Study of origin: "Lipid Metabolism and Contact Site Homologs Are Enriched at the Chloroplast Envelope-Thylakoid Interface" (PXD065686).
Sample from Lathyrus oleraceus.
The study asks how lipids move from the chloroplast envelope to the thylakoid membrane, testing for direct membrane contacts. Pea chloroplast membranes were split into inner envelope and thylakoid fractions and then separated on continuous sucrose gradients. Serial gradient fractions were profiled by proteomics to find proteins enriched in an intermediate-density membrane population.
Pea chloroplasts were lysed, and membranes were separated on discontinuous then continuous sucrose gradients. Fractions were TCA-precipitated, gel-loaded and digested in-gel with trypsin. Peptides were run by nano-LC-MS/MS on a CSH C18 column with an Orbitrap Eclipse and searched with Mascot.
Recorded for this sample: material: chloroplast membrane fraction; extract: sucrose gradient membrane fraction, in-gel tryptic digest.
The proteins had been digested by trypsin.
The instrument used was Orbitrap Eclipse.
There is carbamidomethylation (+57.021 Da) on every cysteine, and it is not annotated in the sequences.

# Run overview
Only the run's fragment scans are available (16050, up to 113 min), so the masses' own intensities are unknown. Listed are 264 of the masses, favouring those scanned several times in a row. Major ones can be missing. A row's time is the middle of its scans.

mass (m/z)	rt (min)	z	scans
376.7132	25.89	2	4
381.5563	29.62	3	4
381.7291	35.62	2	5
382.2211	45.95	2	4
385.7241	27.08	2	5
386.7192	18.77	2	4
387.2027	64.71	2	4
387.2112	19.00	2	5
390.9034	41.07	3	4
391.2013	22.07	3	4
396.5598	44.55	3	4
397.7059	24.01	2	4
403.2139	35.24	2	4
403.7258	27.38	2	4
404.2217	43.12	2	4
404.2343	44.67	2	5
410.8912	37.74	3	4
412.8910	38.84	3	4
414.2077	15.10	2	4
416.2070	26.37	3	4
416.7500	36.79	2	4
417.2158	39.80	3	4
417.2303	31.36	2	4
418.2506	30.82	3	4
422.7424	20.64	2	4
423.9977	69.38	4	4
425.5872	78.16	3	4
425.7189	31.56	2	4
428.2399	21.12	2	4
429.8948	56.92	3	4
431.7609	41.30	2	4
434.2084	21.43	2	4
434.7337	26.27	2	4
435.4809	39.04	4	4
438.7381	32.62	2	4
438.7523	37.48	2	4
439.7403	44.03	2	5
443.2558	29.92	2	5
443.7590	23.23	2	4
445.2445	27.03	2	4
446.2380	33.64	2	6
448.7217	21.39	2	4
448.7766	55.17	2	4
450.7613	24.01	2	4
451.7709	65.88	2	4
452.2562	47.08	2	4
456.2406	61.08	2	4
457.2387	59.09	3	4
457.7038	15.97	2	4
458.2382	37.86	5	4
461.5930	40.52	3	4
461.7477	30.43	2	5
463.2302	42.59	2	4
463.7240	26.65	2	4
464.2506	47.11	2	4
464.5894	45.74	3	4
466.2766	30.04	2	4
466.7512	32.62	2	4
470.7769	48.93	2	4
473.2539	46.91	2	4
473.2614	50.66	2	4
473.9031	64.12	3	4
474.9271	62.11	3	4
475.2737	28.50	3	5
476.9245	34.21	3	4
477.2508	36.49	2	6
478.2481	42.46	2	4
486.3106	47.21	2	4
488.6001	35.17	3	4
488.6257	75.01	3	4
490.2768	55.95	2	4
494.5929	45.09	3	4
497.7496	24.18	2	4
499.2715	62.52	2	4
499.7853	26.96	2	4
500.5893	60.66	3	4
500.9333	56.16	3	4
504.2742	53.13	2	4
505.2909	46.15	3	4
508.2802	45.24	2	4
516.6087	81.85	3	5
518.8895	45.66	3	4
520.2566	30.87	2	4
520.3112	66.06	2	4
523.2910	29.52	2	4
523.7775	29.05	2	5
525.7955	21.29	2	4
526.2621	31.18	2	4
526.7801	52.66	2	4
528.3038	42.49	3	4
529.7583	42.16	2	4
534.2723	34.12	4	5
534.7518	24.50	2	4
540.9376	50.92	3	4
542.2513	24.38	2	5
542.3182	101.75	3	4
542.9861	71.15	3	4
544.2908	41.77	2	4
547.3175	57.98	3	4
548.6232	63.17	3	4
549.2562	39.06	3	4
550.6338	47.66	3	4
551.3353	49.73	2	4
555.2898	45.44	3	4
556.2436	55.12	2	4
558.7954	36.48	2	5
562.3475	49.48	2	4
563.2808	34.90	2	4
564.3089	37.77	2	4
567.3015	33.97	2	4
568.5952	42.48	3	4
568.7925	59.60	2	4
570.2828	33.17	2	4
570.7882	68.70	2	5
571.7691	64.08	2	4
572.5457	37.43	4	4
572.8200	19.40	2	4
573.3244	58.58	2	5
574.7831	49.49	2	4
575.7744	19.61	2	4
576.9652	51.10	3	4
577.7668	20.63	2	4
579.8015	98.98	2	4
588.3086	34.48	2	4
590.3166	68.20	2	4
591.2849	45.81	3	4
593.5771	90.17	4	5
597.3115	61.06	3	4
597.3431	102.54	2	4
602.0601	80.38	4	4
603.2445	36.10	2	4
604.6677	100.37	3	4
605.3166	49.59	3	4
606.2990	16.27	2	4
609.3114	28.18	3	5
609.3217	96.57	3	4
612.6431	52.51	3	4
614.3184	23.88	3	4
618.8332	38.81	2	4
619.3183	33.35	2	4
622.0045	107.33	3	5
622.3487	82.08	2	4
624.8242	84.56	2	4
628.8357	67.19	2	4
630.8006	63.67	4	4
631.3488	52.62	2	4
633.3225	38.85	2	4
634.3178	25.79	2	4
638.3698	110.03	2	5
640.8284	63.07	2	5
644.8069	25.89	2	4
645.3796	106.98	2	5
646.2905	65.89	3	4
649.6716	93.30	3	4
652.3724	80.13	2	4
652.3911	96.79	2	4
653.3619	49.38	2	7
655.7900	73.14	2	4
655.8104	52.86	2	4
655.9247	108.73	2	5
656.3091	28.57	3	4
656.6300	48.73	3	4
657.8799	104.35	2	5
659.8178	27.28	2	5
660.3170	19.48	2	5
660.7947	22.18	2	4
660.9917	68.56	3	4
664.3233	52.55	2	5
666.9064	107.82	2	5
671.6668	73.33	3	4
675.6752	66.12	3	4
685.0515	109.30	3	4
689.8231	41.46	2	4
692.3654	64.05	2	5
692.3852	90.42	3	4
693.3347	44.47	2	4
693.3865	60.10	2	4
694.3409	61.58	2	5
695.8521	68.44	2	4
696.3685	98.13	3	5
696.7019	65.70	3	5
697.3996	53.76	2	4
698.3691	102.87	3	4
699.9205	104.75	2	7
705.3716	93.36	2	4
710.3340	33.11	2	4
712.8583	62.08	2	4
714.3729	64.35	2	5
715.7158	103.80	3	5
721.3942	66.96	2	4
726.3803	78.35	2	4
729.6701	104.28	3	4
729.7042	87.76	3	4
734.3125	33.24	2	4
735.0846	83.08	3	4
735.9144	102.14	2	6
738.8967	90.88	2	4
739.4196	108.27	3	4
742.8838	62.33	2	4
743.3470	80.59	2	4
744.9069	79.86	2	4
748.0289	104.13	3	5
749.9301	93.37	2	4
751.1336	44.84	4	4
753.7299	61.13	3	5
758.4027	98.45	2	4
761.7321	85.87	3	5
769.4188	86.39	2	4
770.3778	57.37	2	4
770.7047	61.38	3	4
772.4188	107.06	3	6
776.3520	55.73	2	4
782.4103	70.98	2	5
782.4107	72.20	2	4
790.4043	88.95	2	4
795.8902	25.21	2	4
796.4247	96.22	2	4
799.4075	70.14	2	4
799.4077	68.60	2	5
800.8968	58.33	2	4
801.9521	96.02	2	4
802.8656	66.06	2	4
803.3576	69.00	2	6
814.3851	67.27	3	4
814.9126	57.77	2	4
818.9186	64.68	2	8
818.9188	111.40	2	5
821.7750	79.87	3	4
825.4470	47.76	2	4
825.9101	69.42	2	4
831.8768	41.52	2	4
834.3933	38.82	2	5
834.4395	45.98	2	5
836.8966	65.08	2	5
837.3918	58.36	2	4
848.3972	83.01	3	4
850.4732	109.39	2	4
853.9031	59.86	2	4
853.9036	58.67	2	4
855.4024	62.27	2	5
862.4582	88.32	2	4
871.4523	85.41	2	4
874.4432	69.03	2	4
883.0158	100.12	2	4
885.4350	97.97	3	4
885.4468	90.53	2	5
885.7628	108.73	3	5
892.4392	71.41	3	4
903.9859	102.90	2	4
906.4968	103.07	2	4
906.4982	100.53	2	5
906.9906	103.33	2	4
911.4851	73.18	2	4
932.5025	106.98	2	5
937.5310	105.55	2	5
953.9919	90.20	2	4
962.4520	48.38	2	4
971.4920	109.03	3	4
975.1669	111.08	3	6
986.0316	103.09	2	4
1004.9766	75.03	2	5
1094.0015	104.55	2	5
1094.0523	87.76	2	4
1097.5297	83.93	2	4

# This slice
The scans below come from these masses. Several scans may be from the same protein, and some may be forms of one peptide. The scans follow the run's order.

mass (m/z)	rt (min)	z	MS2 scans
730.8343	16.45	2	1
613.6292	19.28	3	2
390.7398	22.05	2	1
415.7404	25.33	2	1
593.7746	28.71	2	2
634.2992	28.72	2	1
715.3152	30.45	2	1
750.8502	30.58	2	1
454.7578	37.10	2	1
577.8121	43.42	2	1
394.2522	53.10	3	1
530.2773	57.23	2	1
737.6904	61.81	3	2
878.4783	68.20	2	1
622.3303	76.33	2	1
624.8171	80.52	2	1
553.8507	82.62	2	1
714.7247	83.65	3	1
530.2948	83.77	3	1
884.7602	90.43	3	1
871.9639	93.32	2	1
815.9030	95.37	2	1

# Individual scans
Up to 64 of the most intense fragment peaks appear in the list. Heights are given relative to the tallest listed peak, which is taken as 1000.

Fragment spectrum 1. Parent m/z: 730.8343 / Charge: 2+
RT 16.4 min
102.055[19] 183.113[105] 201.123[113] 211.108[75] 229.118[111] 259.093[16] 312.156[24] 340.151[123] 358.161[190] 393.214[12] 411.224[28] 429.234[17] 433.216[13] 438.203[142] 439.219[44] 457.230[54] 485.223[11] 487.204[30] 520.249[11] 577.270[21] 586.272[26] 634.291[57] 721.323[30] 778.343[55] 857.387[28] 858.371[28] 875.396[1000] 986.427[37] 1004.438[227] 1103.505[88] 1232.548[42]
Top candidate: EVEVEPGSGGSGSNR
Estimated confidence: near certain
Protein: ATP-dependent zinc metalloprotease FTSH 7 (KIW84_011674, A0A9D5BFK3)
Annotated peaks: 433.22 [y4], 520.25 [y5 +S], 577.27 [y6 +G], 634.29 [y7 +G], 721.32 [y8 +S], 778.34 [y9 +G], 875.40 [y10 +P], 438.20 [y10++], 1004.44 [y11 +E], 1103.51 [y12 +V], 1232.55 [y13 +E], 229.12 [b2 +EV], 358.16 [b3 +E], 457.23 [b4 +V], 586.27 [b5 +E], 857.39 [y10-H2O], 858.37 [y10-NH3], 986.43 [y11-H2O], 211.11 [b2-H2O], 340.15 [b3-H2O], 439.22 [b4-H2O], 102.06 [a1], 201.12 [a2], 429.23 [a4]

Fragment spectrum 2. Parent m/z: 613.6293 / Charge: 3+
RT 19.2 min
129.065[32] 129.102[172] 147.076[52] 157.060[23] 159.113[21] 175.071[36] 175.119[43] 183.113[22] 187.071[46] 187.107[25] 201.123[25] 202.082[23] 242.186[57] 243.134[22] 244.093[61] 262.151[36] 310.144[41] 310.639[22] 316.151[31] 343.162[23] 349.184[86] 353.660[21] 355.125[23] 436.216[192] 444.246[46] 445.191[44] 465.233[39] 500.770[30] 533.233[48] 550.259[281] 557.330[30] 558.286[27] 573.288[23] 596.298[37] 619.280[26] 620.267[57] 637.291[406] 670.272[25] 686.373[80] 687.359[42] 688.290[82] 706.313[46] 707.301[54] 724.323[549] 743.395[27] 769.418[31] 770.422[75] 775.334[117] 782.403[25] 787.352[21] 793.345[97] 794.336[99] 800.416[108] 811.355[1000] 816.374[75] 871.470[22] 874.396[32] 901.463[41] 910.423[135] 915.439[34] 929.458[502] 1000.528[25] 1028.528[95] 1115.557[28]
Top candidate: LKSDLEGGEVSSSNSSSR
Estimated confidence: very likely
Protein: ATP-dependent zinc metalloprotease FTSH 7 (KIW84_011674, A0A9D5BFK3)
Annotated peaks: 175.12 [y1 +R], 262.15 [y2 +S], 349.18 [y3 +S], 436.22 [y4 +S], 550.26 [y5 +N], 637.29 [y6 +S], 724.32 [y7 +S], 811.36 [y8 +S], 910.42 [y9 +V], 242.19 [b2 +LK], 444.25 [b4 +SD], 557.33 [b5 +L], 686.37 [b6 +E], 743.40 [b7 +G], 800.42 [b8 +G], 929.46 [b9 +E], 465.23 [b9++], 1028.53 [b10 +V], 1115.56 [b11 +S], 558.29 [b11++], 533.23 [y5-NH3], 619.28 [y6-H2O], 620.27 [y6-NH3], 310.14 [y6-H2O++], 310.64 [y6-NH3++], 706.31 [y7-H2O], 707.30 [y7-NH3], 353.66 [y7-H2O++], 793.35 [y8-H2O], 794.34 [y8-NH3], 782.40 [b8-H2O], 901.46 [a9], 1000.53 [a10], 147.08 [int(SS-CO)], 157.06 [int(SS-H2O)], 159.11 [int(VS-CO)], 175.07 [int(SS)], 187.07 [int(EG)], 187.11 [int(VS)], 202.08 [int(SN)], 243.13 [int(LE)], 244.09 [int(EGG)], 316.15 [int(SDL)], 343.16 [int(GGEV)], 445.19 [int(SDLE)]

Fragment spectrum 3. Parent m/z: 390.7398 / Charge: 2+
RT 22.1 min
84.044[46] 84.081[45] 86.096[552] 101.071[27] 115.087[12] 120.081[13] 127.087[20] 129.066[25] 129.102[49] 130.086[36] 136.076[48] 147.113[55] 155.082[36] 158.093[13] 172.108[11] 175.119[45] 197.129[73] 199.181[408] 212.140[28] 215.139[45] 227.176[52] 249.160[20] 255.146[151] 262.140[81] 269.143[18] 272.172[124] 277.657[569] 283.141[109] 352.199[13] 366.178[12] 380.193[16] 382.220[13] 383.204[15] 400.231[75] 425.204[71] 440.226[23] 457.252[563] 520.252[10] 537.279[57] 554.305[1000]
Top candidate: LLPGQPR
Estimated confidence: near certain
Protein: ATP-dependent zinc metalloprotease FTSH 7 (KIW84_011674, A0A9D5BFK3)
Annotated peaks: 175.12 [y1 +R], 272.17 [y2 +P], 400.23 [y3 +Q], 457.25 [y4 +G], 554.31 [y5 +P], 277.66 [y5++], 227.18 [b2 +LL], 158.09 [y1-NH3], 255.15 [y2-NH3], 382.22 [y3-H2O], 383.20 [y3-NH3], 440.23 [y4-NH3], 537.28 [y5-NH3], 269.14 [y5-NH3++], 199.18 [a2], 127.09 [int(PG-CO)], 155.08 [int(PG)], 283.14 [int(PGQ)], 380.19 [int(PGQP)], 84.04 [immonium Q-NH3], 86.10 [immonium L/I], 101.07 [immonium Q]

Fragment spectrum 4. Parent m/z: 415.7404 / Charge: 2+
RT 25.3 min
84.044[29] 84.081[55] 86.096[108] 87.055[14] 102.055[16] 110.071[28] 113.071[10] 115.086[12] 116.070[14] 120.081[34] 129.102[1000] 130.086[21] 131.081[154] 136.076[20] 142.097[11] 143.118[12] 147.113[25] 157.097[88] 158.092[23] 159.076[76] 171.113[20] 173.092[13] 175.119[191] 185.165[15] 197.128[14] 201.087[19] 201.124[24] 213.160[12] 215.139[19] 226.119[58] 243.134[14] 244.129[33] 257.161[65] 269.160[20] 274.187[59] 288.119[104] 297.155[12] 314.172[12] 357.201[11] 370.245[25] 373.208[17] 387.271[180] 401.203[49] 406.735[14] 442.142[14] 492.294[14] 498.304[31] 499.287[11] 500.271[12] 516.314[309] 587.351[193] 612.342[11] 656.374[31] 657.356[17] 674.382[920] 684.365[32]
Top candidate: GVSAEIVR
Estimated confidence: near certain
Protein: glycine--tRNA ligase (KIW84_046336, A0A9D5AVE3)
Annotated peaks: 175.12 [y1 +R], 274.19 [y2 +V], 387.27 [y3 +I], 516.31 [y4 +E], 587.35 [y5 +A], 674.38 [y6 +S], 157.10 [b2 +GV], 244.13 [b3 +S], 158.09 [y1-NH3], 257.16 [y2-NH3], 370.25 [y3-NH3], 498.30 [y4-H2O], 499.29 [y4-NH3], 657.36 [y6-NH3], 226.12 [b3-H2O], 297.16 [b4-H2O], 129.10 [a2], 406.74 [prec-H2O++], 131.08 [int(SA-CO)], 159.08 [int(SA)], 173.09 [int(AE-CO)], 185.17 [int(IV-CO)], 201.09 [int(AE)], 213.16 [int(IV)], 215.14 [int(EI-CO)], 243.13 [int(EI)], 288.12 [int(SAE)], 314.17 [int(AEI)], 401.20 [int(SAEI)], 84.04 [immonium E-H2O], 86.10 [immonium L/I], 102.06 [immonium E]

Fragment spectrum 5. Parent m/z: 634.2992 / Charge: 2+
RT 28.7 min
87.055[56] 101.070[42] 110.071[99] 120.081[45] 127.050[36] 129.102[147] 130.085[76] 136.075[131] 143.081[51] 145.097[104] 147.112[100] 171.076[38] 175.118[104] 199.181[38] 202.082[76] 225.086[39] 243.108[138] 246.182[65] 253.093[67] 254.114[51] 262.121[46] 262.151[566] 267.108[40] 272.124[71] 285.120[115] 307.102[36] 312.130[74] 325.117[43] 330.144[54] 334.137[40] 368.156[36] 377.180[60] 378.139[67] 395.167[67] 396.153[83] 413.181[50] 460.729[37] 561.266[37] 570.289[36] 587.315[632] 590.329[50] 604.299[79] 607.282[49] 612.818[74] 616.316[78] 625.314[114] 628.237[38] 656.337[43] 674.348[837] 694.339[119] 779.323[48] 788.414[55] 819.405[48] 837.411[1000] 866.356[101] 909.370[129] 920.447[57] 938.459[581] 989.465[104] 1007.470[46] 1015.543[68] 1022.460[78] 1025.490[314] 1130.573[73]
Top candidate: AGNSTYSPLDSR
Estimated confidence: near certain
Protein: Multiple organellar RNA editing factor 2 (KIW84_063336, A0A9D4WAX6)
Annotated peaks: 175.12 [y1 +R], 262.15 [y2 +S], 377.18 [y3 +D], 587.32 [y5 +PL], 674.35 [y6 +S], 837.41 [y7 +Y], 938.46 [y8 +T], 1025.49 [y9 +S], 243.11 [b3 +AGN], 330.14 [b4 +S], 570.29 [y5-NH3], 656.34 [y6-H2O], 819.41 [y7-H2O], 920.45 [y8-H2O], 460.73 [y8-H2O++], 561.27 [y10-H2O++], 312.13 [b4-H2O], 413.18 [b5-H2O], 101.07 [a2], 202.08 [int(NS)], 87.06 [immonium N], 136.08 [immonium Y]

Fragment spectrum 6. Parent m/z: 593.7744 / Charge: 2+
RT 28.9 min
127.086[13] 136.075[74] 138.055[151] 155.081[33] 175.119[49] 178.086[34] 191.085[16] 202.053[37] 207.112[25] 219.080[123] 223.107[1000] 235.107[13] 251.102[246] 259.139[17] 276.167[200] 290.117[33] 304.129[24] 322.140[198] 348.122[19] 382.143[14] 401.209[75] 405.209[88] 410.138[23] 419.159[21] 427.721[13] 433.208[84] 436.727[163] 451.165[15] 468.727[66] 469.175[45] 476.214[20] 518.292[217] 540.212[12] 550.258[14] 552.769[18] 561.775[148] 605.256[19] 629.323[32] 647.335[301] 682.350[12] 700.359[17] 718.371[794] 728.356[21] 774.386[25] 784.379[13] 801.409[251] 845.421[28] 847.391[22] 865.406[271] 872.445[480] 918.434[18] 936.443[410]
Top candidate: SYAM[Oxidation]AELETR
Estimated confidence: near certain
Protein: Clp R domain-containing protein (KIW84_013161, A0A9D5BJT6)
Annotated peaks: 175.12 [y1 +R], 276.17 [y2 +T], 405.21 [y3 +E], 518.29 [y4 +L], 647.34 [y5 +E], 718.37 [y6 +A], 865.41 [y7 +M[Oxidation]], 433.21 [y7++], 936.44 [y8 +A], 468.73 [y8++], 550.26 [y9++ +Y], 251.10 [b2 +SY], 322.14 [b3 +A], 469.18 [b4 +M[Oxidation]], 540.21 [b5 +A], 259.14 [y2-NH3], 629.32 [y5-H2O], 700.36 [y6-H2O], 801.41 [y7-CH4SO], 847.39 [y7-H2O], 401.21 [y7-CH4SO++], 872.45 [y8-CH4SO], 918.43 [y8-H2O], 436.73 [y8-CH4SO++], 304.13 [b3-H2O], 451.17 [b4-H2O], 476.21 [b5-CH4SO], 605.26 [b6-CH4SO], 223.11 [a2], 561.78 [prec-CH4SO++], 191.09 [int(AM[Oxidation]-CO)], 207.11 [int(YA-CO)], 219.08 [int(AM[Oxidation])], 235.11 [int(YA)], 290.12 [int(AM[Oxidation]A)], 348.12 [int(M[Oxidation]AE)], 382.14 [int(YAM[Oxidation])], 419.16 [int(AM[Oxidation]AE)], 136.08 [immonium Y]

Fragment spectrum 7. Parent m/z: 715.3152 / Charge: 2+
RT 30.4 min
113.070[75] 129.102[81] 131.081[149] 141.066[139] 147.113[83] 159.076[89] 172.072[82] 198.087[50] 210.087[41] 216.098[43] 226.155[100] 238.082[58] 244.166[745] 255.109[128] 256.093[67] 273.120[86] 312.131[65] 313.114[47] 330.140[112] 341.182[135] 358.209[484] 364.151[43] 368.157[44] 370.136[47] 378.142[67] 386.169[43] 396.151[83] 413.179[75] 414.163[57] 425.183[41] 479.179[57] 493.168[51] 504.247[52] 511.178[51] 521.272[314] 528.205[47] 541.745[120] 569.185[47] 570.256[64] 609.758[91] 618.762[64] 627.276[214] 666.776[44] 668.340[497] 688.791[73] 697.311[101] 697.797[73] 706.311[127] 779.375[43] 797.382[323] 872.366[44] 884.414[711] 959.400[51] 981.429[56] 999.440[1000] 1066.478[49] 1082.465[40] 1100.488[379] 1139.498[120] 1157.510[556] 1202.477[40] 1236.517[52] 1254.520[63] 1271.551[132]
Top candidate: GTNGTDSEFYNPK
Estimated confidence: near certain
Protein: PsbP C-terminal domain-containing protein (KIW84_055748, A0A9D5AK63)
Annotated peaks: 147.11 [y1 +K], 244.17 [y2 +P], 358.21 [y3 +N], 521.27 [y4 +Y], 668.34 [y5 +F], 797.38 [y6 +E], 884.41 [y7 +S], 999.44 [y8 +D], 1100.49 [y9 +T], 1157.51 [y10 +G], 1271.55 [y11 +N], 159.08 [b2 +GT], 273.12 [b3 +N], 330.14 [b4 +G], 129.10 [y1-H2O], 226.16 [y2-H2O], 341.18 [y3-NH3], 504.25 [y4-NH3], 779.38 [y6-H2O], 981.43 [y8-H2O], 541.75 [y9-H2O++], 1139.50 [y10-H2O], 570.26 [y10-H2O++], 1254.52 [y11-NH3], 627.28 [y11-H2O++], 141.07 [b2-H2O], 255.11 [b3-H2O], 256.09 [b3-NH3], 312.13 [b4-H2O], 313.11 [b4-NH3], 413.18 [b5-H2O], 414.16 [b5-NH3], 528.21 [b6-H2O], 131.08 [a2], 706.31 [prec-H2O++], 172.07 [int(NG)], 198.09 [int(TN-H2O)], 216.10 [int(TN)], 364.15 [int(SEF)], 425.18 [int(FYN)], 479.18 [int(DSEF)]

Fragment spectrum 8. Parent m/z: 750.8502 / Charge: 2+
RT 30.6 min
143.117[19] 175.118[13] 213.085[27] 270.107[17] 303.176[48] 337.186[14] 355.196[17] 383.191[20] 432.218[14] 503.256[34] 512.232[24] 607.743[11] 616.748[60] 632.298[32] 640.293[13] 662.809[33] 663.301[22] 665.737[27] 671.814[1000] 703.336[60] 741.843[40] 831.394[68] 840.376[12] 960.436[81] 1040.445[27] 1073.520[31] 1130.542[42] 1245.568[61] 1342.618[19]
Top candidate: unidentified

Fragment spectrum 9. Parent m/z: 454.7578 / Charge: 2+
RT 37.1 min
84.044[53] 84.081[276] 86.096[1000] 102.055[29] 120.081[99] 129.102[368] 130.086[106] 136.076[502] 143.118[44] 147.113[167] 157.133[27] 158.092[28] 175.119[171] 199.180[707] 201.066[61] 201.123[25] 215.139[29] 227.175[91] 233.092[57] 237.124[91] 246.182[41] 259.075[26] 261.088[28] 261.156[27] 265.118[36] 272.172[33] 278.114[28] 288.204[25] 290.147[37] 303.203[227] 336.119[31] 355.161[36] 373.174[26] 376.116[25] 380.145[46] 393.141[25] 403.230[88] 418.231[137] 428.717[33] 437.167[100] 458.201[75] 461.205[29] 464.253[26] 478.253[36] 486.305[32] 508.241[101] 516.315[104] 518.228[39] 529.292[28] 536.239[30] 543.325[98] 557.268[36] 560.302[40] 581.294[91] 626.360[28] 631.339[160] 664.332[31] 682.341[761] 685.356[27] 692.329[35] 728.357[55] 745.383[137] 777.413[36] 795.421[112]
Top candidate: LITYDGVK
Estimated confidence: near certain
Protein: Aminomethyltransferase folate-binding domain-containing protein (KIW84_071604, A0A9D4VJ71)
Annotated peaks: 147.11 [y1 +K], 246.18 [y2 +V], 303.20 [y3 +G], 418.23 [y4 +D], 581.29 [y5 +Y], 682.34 [y6 +T], 795.42 [y7 +I], 227.18 [b2 +LI], 129.10 [y1-H2O], 130.09 [y1-NH3], 664.33 [y6-H2O], 777.41 [y7-H2O], 199.18 [a2], 215.14 [int(IT)], 237.12 [int(TY-CO)], 265.12 [int(TY)], 336.12 [int(YDG)], 380.15 [int(TYD)], 437.17 [int(TYDG)], 84.08 [immonium K-NH3], 86.10 [immonium L/I], 136.08 [immonium Y]

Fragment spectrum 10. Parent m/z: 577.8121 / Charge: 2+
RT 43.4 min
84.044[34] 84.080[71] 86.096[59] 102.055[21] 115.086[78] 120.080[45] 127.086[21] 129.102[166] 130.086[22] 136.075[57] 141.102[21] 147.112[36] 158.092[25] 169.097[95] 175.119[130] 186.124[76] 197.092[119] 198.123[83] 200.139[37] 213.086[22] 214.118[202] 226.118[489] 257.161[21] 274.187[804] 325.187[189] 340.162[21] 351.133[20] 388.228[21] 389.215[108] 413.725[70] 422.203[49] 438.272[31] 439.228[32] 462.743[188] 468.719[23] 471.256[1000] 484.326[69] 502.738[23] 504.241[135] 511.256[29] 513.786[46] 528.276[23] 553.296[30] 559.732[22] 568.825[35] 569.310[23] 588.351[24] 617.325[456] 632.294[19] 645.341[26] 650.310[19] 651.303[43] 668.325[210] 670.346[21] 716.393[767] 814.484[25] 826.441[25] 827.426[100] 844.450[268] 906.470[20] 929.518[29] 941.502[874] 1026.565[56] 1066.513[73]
Top candidate: VNPQVIDDVR
Estimated confidence: near certain
Protein: glycine--tRNA ligase (KIW84_046336, A0A9D5AVE3)
Annotated peaks: 175.12 [y1 +R], 274.19 [y2 +V], 389.22 [y3 +D], 504.24 [y4 +D], 617.33 [y5 +I], 716.39 [y6 +V], 844.45 [y7 +Q], 941.50 [y8 +P], 471.26 [y8++], 528.28 [y9++ +N], 214.12 [b2 +VN], 439.23 [b4 +PQ], 158.09 [y1-NH3], 257.16 [y2-NH3], 826.44 [y7-H2O], 827.43 [y7-NH3], 413.73 [y7-H2O++], 462.74 [y8-NH3++], 197.09 [b2-NH3], 422.20 [b4-NH3], 186.12 [a2], 198.12 [int(PQ-CO)], 226.12 [int(PQ)], 325.19 [int(PQV)], 340.16 [int(NPQ)], 438.27 [int(PQVI)], 553.30 [int(PQVID)], 668.33 [int(PQVIDD)], 84.04 [immonium Q-NH3], 86.10 [immonium L/I]

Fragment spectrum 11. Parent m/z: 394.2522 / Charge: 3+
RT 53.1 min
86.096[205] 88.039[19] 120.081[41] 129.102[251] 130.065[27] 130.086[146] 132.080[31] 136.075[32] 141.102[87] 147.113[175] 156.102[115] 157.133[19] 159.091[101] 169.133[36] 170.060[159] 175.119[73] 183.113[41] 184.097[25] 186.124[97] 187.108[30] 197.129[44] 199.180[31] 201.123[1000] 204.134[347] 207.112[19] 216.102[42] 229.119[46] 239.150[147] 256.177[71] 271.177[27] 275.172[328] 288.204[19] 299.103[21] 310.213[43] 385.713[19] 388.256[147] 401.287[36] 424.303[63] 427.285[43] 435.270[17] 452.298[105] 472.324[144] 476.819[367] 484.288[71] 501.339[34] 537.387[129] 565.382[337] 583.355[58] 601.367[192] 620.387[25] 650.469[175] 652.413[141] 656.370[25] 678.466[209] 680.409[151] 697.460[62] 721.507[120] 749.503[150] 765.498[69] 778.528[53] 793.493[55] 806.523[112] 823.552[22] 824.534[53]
Top candidate: DIVRPVIIAGK
Estimated confidence: near certain
Protein: Protein LOW PSII ACCUMULATION 1 (KIW84_030999, A0A9D5B016)
Annotated peaks: 147.11 [y1 +K], 204.13 [y2 +G], 275.17 [y3 +A], 388.26 [y4 +I], 501.34 [y5 +I], 697.46 [y7 +PV], 427.29 [y8++ +R], 476.82 [y9++ +V], 229.12 [b2 +DI], 484.29 [b4 +VR], 680.41 [b6 +PV], 793.49 [b7 +I], 129.10 [y1-H2O], 130.09 [y1-NH3], 186.12 [y2-H2O], 187.11 [y2-NH3], 88.04 [a1], 201.12 [a2], 652.41 [a6], 765.50 [a7], 169.13 [int(PV-CO)], 197.13 [int(PV)], 256.18 [int(VR)], 310.21 [int(PVI)], 452.30 [int(VRPV)], 86.10 [immonium L/I]

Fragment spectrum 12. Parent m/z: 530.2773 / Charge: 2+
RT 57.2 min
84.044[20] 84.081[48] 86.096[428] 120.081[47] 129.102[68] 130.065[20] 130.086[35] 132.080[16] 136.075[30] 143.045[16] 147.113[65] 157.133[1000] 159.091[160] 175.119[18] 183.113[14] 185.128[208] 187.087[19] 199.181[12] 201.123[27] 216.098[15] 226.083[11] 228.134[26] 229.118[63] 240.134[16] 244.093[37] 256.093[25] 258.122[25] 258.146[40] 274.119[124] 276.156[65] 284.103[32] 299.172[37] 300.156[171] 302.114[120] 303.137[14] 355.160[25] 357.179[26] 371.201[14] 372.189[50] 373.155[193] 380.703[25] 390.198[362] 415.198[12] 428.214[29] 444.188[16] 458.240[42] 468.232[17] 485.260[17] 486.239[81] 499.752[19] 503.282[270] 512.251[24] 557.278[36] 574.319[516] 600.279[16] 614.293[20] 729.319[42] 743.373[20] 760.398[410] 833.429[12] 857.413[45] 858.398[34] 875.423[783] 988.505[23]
Top candidate: ALDWAINEK
Estimated confidence: near certain
Protein: Clp R domain-containing protein (KIW84_013161, A0A9D5BJT6)
Annotated peaks: 147.11 [y1 +K], 276.16 [y2 +E], 390.20 [y3 +N], 503.28 [y4 +I], 574.32 [y5 +A], 760.40 [y6 +W], 380.70 [y6++], 875.42 [y7 +D], 988.51 [y8 +L], 185.13 [b2 +AL], 300.16 [b3 +D], 486.24 [b4 +W], 129.10 [y1-H2O], 130.09 [y1-NH3], 258.15 [y2-H2O], 372.19 [y3-H2O], 743.37 [y6-NH3], 857.41 [y7-H2O], 858.40 [y7-NH3], 157.13 [a2], 458.24 [a4], 201.12 [int(LD-CO)], 216.10 [int(NE-CO)], 226.08 [int(NE-H2O)], 228.13 [int(IN)], 229.12 [int(LD)], 244.09 [int(NE)], 258.12 [int(WA)], 274.12 [int(DW-CO)], 299.17 [int(AIN)], 302.11 [int(DW)], 357.18 [int(INE)], 415.20 [int(LDW)], 428.21 [int(AINE)], 84.04 [immonium E-H2O], 84.08 [immonium K-NH3], 86.10 [immonium L/I], 159.09 [immonium W]

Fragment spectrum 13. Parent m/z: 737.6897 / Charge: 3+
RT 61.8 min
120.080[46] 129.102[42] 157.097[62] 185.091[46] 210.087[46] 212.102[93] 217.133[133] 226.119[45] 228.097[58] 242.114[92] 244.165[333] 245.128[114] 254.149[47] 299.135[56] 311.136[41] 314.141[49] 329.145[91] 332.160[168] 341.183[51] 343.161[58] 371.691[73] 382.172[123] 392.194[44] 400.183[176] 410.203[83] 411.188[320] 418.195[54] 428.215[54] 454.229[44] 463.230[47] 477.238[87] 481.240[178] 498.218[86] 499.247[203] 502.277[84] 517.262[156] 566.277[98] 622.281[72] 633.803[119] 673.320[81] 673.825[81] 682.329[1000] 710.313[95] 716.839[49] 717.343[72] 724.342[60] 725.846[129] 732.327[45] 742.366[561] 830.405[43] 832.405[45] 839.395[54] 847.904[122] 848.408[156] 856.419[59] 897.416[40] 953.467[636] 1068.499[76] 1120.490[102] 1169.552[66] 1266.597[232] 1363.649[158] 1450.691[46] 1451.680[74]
Top candidate: ASSATVPFSPPTDPNPQSGEPK
Estimated confidence: near certain
Protein: Clp R domain-containing protein (KIW84_013161, A0A9D5BJT6)
Annotated peaks: 244.17 [y2 +PK], 742.37 [y7], 371.69 [y7++], 856.42 [y8 +N], 953.47 [y9 +P], 477.24 [y9++], 1068.50 [y10 +D], 1169.55 [y11 +T], 1266.60 [y12 +P], 633.80 [y12++], 1363.65 [y13 +P], 682.33 [y13++], 1450.69 [y14 +S], 725.85 [y14++], 847.90 [y16++ +PF], 418.20 [b5], 517.26 [b6 +V], 848.41 [b9 +PFS], 129.10 [y1-H2O], 839.40 [y8-NH3], 673.32 [y13-H2O++], 716.84 [y14-H2O++], 228.10 [b3-H2O], 299.14 [b4-H2O], 400.18 [b5-H2O], 499.25 [b6-H2O], 830.41 [b9-H2O], 1451.68 [b15-H2O], 157.10 [int(SP-CO)], 185.09 [int(SP)], 212.10 [int(PN)], 217.13 [int(PF-CO)], 226.12 [int(PQ)], 245.13 [int(PF)], 332.16 [int(PFS)], 411.19 [int(PPTD)], 622.28 [int(PPTDPN)], 120.08 [immonium F], 673.83 [y13-H2O++ 13C], 717.34 [y14-H2O++ 13C]

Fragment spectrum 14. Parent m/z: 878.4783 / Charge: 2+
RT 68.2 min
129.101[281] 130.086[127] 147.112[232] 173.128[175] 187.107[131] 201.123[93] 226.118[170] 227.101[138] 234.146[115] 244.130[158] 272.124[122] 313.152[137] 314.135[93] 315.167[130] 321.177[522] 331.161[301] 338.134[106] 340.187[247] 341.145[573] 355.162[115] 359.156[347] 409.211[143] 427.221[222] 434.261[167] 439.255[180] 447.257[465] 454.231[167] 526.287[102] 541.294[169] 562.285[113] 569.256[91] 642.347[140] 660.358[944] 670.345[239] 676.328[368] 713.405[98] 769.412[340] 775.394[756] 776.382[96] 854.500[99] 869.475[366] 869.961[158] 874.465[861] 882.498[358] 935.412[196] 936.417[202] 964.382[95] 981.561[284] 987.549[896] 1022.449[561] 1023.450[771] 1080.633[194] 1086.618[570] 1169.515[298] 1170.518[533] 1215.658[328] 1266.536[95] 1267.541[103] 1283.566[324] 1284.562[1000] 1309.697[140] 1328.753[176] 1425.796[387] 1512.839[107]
Top candidate: KDSPLEVIVVNDSGGVK
Estimated confidence: near certain
Protein: Glyceraldehyde-3-phosphate dehydrogenase B, chloroplastic (GAPB, P12859)
Annotated peaks: 147.11 [y1 +K], 447.26 [y5], 562.29 [y6 +D], 676.33 [y7 +N], 775.39 [y8 +V], 874.47 [y9 +V], 987.55 [y10 +I], 1086.62 [y11 +V], 1215.66 [y12 +E], 1328.75 [y13 +L], 1425.80 [y14 +P], 713.41 [y14++], 1512.84 [y15 +S], 244.13 [b2 +KD], 331.16 [b3 +S], 541.29 [b5 +PL], 670.35 [b6 +E], 769.41 [b7 +V], 882.50 [b8 +I], 981.56 [b9 +V], 1080.63 [b10 +V], 1309.70 [b12 +ND], 129.10 [y1-H2O], 130.09 [y1-NH3], 226.12 [b2-H2O], 227.10 [b2-NH3], 313.15 [b3-H2O], 314.14 [b3-NH3], 642.35 [a6], 854.50 [a8], 869.48 [prec-H2O++], 869.96 [prec-NH3++], 340.19 [int(PLE)], 427.22 [int(SPLE)], 439.26 [int(PLEV)]

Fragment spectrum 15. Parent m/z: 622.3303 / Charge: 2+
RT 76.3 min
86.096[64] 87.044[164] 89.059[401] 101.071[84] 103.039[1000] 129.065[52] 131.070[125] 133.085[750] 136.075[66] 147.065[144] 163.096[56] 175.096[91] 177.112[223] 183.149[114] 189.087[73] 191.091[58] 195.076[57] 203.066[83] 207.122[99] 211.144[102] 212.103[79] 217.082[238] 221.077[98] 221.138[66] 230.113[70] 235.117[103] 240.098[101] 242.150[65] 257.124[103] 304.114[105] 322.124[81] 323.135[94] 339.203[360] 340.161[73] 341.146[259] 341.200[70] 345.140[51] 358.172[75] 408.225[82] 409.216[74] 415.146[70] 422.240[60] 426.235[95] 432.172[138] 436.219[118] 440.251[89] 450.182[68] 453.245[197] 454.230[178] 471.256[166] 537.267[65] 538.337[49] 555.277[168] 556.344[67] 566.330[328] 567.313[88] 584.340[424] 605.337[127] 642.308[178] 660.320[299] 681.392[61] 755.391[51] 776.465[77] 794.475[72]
Top candidate: QQTLLPLQTDS
Estimated confidence: near certain
Protein: ATP-dependent zinc metalloprotease FTSH 7 (KIW84_011674, A0A9D5BFK3)
Annotated peaks: 221.08 [y2 +DS], 322.12 [y3 +T], 450.18 [y4 +Q], 660.32 [y6 +PL], 257.12 [b2 +QQ], 358.17 [b3 +T], 471.26 [b4 +L], 584.34 [b5 +L], 681.39 [b6 +P], 794.48 [b7 +L], 203.07 [y2-H2O], 304.11 [y3-H2O], 432.17 [y4-H2O], 642.31 [y6-H2O], 755.39 [y7-H2O], 240.10 [b2-NH3], 340.16 [b3-H2O], 341.15 [b3-NH3], 453.25 [b4-H2O], 454.23 [b4-NH3], 566.33 [b5-H2O], 567.31 [b5-NH3], 776.47 [b7-H2O], 101.07 [a1], 556.34 [a5], 339.20 [int(PLQ)], 345.14 [int(QTD)], 440.25 [int(PLQT)], 555.28 [int(PLQTD)], 86.10 [immonium L/I]

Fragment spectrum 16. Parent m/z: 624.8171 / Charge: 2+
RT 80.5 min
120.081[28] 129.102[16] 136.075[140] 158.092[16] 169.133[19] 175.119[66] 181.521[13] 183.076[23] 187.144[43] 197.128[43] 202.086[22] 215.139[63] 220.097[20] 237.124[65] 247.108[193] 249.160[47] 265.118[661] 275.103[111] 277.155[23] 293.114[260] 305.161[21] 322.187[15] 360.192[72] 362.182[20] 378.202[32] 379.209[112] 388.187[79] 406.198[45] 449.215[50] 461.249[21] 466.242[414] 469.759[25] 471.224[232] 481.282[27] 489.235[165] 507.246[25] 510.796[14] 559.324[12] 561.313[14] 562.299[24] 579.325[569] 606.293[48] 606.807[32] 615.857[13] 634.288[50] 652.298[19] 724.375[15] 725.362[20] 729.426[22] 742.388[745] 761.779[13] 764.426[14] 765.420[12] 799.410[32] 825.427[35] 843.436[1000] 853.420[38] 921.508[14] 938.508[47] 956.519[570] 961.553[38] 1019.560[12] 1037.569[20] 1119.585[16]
Top candidate: EYLTYLSGFR
Estimated confidence: near certain
Protein: PsbP C-terminal domain-containing protein (KIW84_055748, A0A9D5AK63)
Annotated peaks: 175.12 [y1 +R], 322.19 [y2 +F], 379.21 [y3 +G], 466.24 [y4 +S], 579.33 [y5 +L], 742.39 [y6 +Y], 843.44 [y7 +T], 956.52 [y8 +L], 1119.59 [y9 +Y], 293.11 [b2 +EY], 406.20 [b3 +L], 507.25 [b4 +T], 158.09 [y1-NH3], 305.16 [y2-NH3], 362.18 [y3-NH3], 449.22 [y4-NH3], 561.31 [y5-H2O], 562.30 [y5-NH3], 724.38 [y6-H2O], 725.36 [y6-NH3], 825.43 [y7-H2O], 938.51 [y8-H2O], 469.76 [y8-H2O++], 275.10 [b2-H2O], 388.19 [b3-H2O], 489.24 [b4-H2O], 652.30 [b5-H2O], 265.12 [a2], 378.20 [a3], 187.14 [int(LT-CO)], 197.13 [int(LT-H2O)], 215.14 [int(LT)], 249.16 [int(YL-CO)], 277.16 [int(YL)], 120.08 [immonium F], 136.08 [immonium Y]

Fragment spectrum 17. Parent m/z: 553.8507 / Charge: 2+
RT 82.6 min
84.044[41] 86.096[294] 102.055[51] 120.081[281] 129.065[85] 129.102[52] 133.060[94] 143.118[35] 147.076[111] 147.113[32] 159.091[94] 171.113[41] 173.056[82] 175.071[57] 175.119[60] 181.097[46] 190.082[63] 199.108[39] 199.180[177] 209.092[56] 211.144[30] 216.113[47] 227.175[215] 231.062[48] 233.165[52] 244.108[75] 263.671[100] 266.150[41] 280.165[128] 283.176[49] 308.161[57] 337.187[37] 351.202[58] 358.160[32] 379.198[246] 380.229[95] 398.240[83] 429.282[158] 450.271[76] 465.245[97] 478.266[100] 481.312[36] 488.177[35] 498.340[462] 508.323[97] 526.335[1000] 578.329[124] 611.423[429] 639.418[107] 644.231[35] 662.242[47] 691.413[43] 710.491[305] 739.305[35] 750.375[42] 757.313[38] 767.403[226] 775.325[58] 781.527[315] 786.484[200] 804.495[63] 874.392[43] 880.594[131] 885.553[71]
Top candidate: EPVAVIPILR
Estimated confidence: near certain
Protein: uracil phosphoribosyltransferase (KIW84_076580, A0A9D5A2K4)
Annotated peaks: 175.12 [y1 +R], 498.34 [y4 +PIL], 611.42 [y5 +I], 710.49 [y6 +V], 781.53 [y7 +A], 880.59 [y8 +V], 481.31 [y4-NH3], 209.09 [b2-H2O], 308.16 [b3-H2O], 379.20 [b4-H2O], 478.27 [b5-H2O], 102.06 [a1], 199.11 [a2], 84.04 [immonium E-H2O], 86.10 [immonium L/I]
Likely also present: SSGWEDLVFIPPGKK (3+), giving 147.11 [y1], 175.07 [b2], 429.28 [y4], 526.34 [y5], 639.42 [y6], 662.24 [b6], 775.33 [b7], 786.48 [y7], 874.39 [b8], 885.55 [y8]

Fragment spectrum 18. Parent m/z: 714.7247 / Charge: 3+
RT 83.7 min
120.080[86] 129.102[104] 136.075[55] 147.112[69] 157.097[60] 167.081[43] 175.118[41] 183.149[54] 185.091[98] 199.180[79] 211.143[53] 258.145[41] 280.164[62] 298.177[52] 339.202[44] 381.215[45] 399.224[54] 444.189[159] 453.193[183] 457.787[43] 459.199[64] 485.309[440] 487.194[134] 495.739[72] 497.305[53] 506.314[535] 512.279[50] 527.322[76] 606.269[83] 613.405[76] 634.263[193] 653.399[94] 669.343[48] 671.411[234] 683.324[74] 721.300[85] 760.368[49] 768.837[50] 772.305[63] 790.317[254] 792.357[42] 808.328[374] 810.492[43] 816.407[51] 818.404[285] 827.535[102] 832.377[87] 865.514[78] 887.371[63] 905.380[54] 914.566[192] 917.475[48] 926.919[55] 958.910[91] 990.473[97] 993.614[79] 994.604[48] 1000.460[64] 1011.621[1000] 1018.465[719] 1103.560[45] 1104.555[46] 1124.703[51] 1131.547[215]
Top candidate: SDFHFSSPIIPSLTKPLQK
Estimated confidence: near certain
Protein: Clp R domain-containing protein (KIW84_013161, A0A9D5BJT6)
Annotated peaks: 147.11 [y1 +K], 485.31 [y4 +PLQ], 613.41 [y5 +K], 827.54 [y7 +LT], 914.57 [y8 +S], 457.79 [y8++], 1011.62 [y9 +P], 506.31 [y9++], 1124.70 [y10 +I], 487.19 [b4], 634.26 [b5 +F], 721.30 [b6 +S], 808.33 [b7 +S], 905.38 [b8 +P], 453.19 [b8++], 1018.47 [b9 +I], 1131.55 [b10 +I], 129.10 [y1-H2O], 258.15 [y2-NH3], 993.61 [y9-H2O], 994.60 [y9-NH3], 497.31 [y9-H2O++], 790.32 [b7-H2O], 887.37 [b8-H2O], 444.19 [b8-H2O++], 1000.46 [b9-H2O], 459.20 [a4], 606.27 [a5], 990.47 [a9], 1103.56 [a10], 157.10 [int(SP-CO)], 167.08 [int(SP-H2O)], 183.15 [int(PI-CO)], 185.09 [int(SP)], 211.14 [int(PI)], 280.16 [int(SPI-H2O)], 298.18 [int(SPI)], 339.20 [int(PLQ)], 399.22 [int(PSLT)], 527.32 [int(PSLTK)], 120.08 [immonium F], 1104.56 [a10 13C]

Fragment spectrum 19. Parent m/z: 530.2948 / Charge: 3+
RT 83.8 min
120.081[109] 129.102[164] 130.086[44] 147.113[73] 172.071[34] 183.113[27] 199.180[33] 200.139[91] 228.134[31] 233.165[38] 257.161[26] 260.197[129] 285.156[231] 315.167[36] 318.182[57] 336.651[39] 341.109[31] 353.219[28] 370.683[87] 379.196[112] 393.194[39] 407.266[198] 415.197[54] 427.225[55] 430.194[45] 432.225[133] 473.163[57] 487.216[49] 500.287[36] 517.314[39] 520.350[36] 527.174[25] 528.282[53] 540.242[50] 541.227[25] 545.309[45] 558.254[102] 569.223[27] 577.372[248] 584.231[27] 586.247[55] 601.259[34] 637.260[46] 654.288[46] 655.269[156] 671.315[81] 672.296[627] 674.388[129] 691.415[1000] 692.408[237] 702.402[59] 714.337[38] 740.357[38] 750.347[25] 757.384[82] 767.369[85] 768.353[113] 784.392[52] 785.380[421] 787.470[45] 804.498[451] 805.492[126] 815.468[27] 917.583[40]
Top candidate: unknown

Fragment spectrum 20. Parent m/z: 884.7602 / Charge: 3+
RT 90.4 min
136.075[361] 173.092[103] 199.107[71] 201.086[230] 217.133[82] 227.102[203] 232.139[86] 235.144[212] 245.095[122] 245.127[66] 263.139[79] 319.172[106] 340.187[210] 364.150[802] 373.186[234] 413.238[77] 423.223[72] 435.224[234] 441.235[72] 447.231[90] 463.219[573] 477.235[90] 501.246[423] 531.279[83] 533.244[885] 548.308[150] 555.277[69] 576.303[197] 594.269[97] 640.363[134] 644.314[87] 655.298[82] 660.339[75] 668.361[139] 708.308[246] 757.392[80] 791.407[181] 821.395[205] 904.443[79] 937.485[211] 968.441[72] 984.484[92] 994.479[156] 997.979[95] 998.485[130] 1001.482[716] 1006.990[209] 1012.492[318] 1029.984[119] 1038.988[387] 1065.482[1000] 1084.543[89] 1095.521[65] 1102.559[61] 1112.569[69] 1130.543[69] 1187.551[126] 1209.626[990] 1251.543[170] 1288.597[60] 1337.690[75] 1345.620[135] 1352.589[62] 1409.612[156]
Top candidate: AEYVLPELTGGLGTGEPM[Oxidation]LNM[Oxidation]QSGR
Estimated confidence: near certain
Protein: DUF7781 domain-containing protein (KIW84_040646, A0A9D5AQ22)
Annotated peaks: 232.14 [y2 +GR], 319.17 [y3 +S], 447.23 [y4 +Q], 594.27 [y5 +M[Oxidation]], 708.31 [y6 +N], 821.40 [y7 +L], 1065.48 [y9 +PM[Oxidation]], 533.24 [y9++], 1251.54 [y11 +GE], 1352.59 [y12 +T], 1409.61 [y13 +G], 1038.99 [y20++], 1095.52 [y21++ +L], 201.09 [b2 +AE], 364.15 [b3 +Y], 463.22 [b4 +V], 576.30 [b5 +L], 644.31 [y6-CH4SO], 757.39 [y7-CH4SO], 1001.48 [y9-CH4SO], 501.25 [y9-CH4SO++], 1187.55 [y11-CH4SO], 1288.60 [y12-CH4SO], 1345.62 [y13-CH4SO], 1006.99 [y20-CH4SO++], 1029.98 [y20-H2O++], 1112.57 [b11-H2O], 173.09 [a2], 435.22 [a4], 548.31 [a5], 199.11 [int(PE-CO)], 227.10 [int(PE)], 235.14 [int(YV-CO)], 245.10 [int(PM[Oxidation])], 263.14 [int(YV)], 340.19 [int(LPE)], 441.24 [int(PELT)], 555.28 [int(PELTGG)], 136.08 [immonium Y]

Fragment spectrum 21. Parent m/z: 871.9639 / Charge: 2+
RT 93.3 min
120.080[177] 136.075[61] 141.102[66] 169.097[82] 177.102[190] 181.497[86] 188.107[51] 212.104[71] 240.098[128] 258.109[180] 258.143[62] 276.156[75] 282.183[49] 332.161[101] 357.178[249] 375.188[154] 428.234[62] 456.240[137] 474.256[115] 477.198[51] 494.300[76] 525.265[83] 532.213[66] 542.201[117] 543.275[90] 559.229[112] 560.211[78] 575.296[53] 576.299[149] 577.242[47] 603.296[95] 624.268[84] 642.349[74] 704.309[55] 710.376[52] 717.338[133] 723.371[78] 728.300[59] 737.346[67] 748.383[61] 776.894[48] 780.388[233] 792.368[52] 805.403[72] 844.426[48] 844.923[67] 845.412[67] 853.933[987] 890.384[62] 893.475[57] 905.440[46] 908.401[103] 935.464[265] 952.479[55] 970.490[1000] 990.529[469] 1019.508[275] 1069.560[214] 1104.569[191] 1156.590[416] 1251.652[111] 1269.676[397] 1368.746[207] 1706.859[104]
Top candidate: SSTVVLSVPYSEFLSK
Estimated confidence: very likely
Protein: ATP-dependent zinc metalloprotease FTSH 7 (KIW84_011674, A0A9D5BFK3)
Annotated peaks: 494.30 [y4], 710.38 [y6 +SE], 970.49 [y8 +PY], 1069.56 [y9 +V], 1156.59 [y10 +S], 1269.68 [y11 +L], 1368.75 [y12 +V], 375.19 [b4], 474.26 [b5 +V], 952.48 [y8-H2O], 258.11 [b3-H2O], 357.18 [b4-H2O], 477.20 [int(PYSE)], 624.27 [int(PYSEF)], 120.08 [immonium F], 136.08 [immonium Y]
Likely also present: GFGGSGNPAYPGGPFFNPLGFGKDEK (3+), giving 276.16 [y2], 576.30 [y5], 723.37 [y6], 780.39 [y7], 893.48 [y8], 990.53 [y9], 1104.57 [y10], 1706.86 [y16]

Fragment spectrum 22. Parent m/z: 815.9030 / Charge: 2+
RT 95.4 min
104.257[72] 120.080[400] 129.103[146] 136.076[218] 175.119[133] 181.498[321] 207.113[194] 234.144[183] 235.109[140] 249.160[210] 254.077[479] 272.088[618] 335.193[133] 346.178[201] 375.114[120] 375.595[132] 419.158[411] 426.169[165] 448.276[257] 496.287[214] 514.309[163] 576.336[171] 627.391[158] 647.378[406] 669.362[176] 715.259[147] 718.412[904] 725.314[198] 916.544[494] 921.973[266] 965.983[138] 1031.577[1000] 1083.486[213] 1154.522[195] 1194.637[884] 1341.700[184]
Top candidate: DSSFYDVVAAQLTSK
Estimated confidence: near certain
Protein: Glyceraldehyde-3-phosphate dehydrogenase B, chloroplastic (GAPB, P12859)
Annotated peaks: 234.14 [y2 +SK], 335.19 [y3 +T], 448.28 [y4 +L], 576.34 [y5 +Q], 647.38 [y6 +A], 718.41 [y7 +A], 916.54 [y9 +VV], 1031.58 [y10 +D], 1194.64 [y11 +Y], 1341.70 [y12 +F], 715.26 [b6], 129.10 [y1-H2O], 272.09 [b3-H2O], 419.16 [b4-H2O], 207.11 [int(SF-CO)], 235.11 [int(SF)], 426.17 [int(FYD)], 120.08 [immonium F], 136.08 [immonium Y]

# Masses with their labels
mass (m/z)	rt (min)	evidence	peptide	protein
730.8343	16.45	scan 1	EVEVEPGSGGSGSNR	ATP-dependent zinc metalloprotease FTSH 7 (A0A9D5BFK3)
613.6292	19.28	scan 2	LKSDLEGGEVSSSNSSSR	ATP-dependent zinc metalloprotease FTSH 7 (A0A9D5BFK3)
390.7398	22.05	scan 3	LLPGQPR	ATP-dependent zinc metalloprotease FTSH 7 (A0A9D5BFK3)
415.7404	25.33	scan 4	GVSAEIVR	glycine--tRNA ligase (A0A9D5AVE3)
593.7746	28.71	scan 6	SYAM[Oxidation]AELETR	Clp R domain-containing protein (A0A9D5BJT6)
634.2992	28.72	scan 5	AGNSTYSPLDSR	Multiple organellar RNA editing factor 2 (A0A9D4WAX6)
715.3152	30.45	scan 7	GTNGTDSEFYNPK	PsbP C-terminal domain-containing protein (A0A9D5AK63)
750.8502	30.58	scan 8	not assigned	-
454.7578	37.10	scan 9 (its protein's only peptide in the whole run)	LITYDGVK	Aminomethyltransferase folate-binding domain-containing protein (A0A9D4VJ71) (rests on one peptide)
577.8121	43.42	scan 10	VNPQVIDDVR	glycine--tRNA ligase (A0A9D5AVE3)
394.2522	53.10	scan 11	DIVRPVIIAGK	Protein LOW PSII ACCUMULATION 1 (A0A9D5B016)
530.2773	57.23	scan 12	ALDWAINEK	Clp R domain-containing protein (A0A9D5BJT6)
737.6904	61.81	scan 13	ASSATVPFSPPTDPNPQSGEPK	Clp R domain-containing protein (A0A9D5BJT6)
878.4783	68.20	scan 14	KDSPLEVIVVNDSGGVK	GAPB
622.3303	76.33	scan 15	QQTLLPLQTDS	ATP-dependent zinc metalloprotease FTSH 7 (A0A9D5BFK3)
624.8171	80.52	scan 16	EYLTYLSGFR	PsbP C-terminal domain-containing protein (A0A9D5AK63)
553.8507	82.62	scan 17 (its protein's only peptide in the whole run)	EPVAVIPILR	uracil phosphoribosyltransferase (A0A9D5A2K4) (rests on one peptide)
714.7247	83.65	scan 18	SDFHFSSPIIPSLTKPLQK	Clp R domain-containing protein (A0A9D5BJT6)
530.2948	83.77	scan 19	not assigned	-
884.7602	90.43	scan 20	AEYVLPELTGGLGTGEPM[Oxidation]LNM[Oxidation]QSGR	DUF7781 domain-containing protein (A0A9D5AQ22)
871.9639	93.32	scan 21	SSTVVLSVPYSEFLSK	ATP-dependent zinc metalloprotease FTSH 7 (A0A9D5BFK3)
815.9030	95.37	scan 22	DSSFYDVVAAQLTSK	GAPB

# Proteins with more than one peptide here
- Scans 1, 2, 3, 15 and 21: 5 peptides of ATP-dependent zinc metalloprotease FTSH 7 (KIW84_011674, A0A9D5BFK3). These scans cover residues 98-112, 175-190, 210-227, 603-609 and 791-801 of its 801 residues.
- Scans 4 and 10: 2 peptides of glycine--tRNA ligase (KIW84_046336, A0A9D5AVE3). These scans cover residues 903-912 and 927-934 of its 1075 residues.
- Scans 6, 12, 13 and 18: 4 peptides of Clp R domain-containing protein (KIW84_013161, A0A9D5BJT6). These scans cover residues 69-90, 104-113 and 162-189 of its 249 residues.
- Scans 7 and 16: 2 peptides of PsbP C-terminal domain-containing protein (KIW84_055748, A0A9D5AK63). These scans cover residues 121-133 and 139-148 of its 243 residues.
- Scans 14 and 22: 2 peptides of Glyceraldehyde-3-phosphate dehydrogenase B, chloroplastic (GAPB, P12859). These scans cover residues 57-71 and 108-124 of its 451 residues.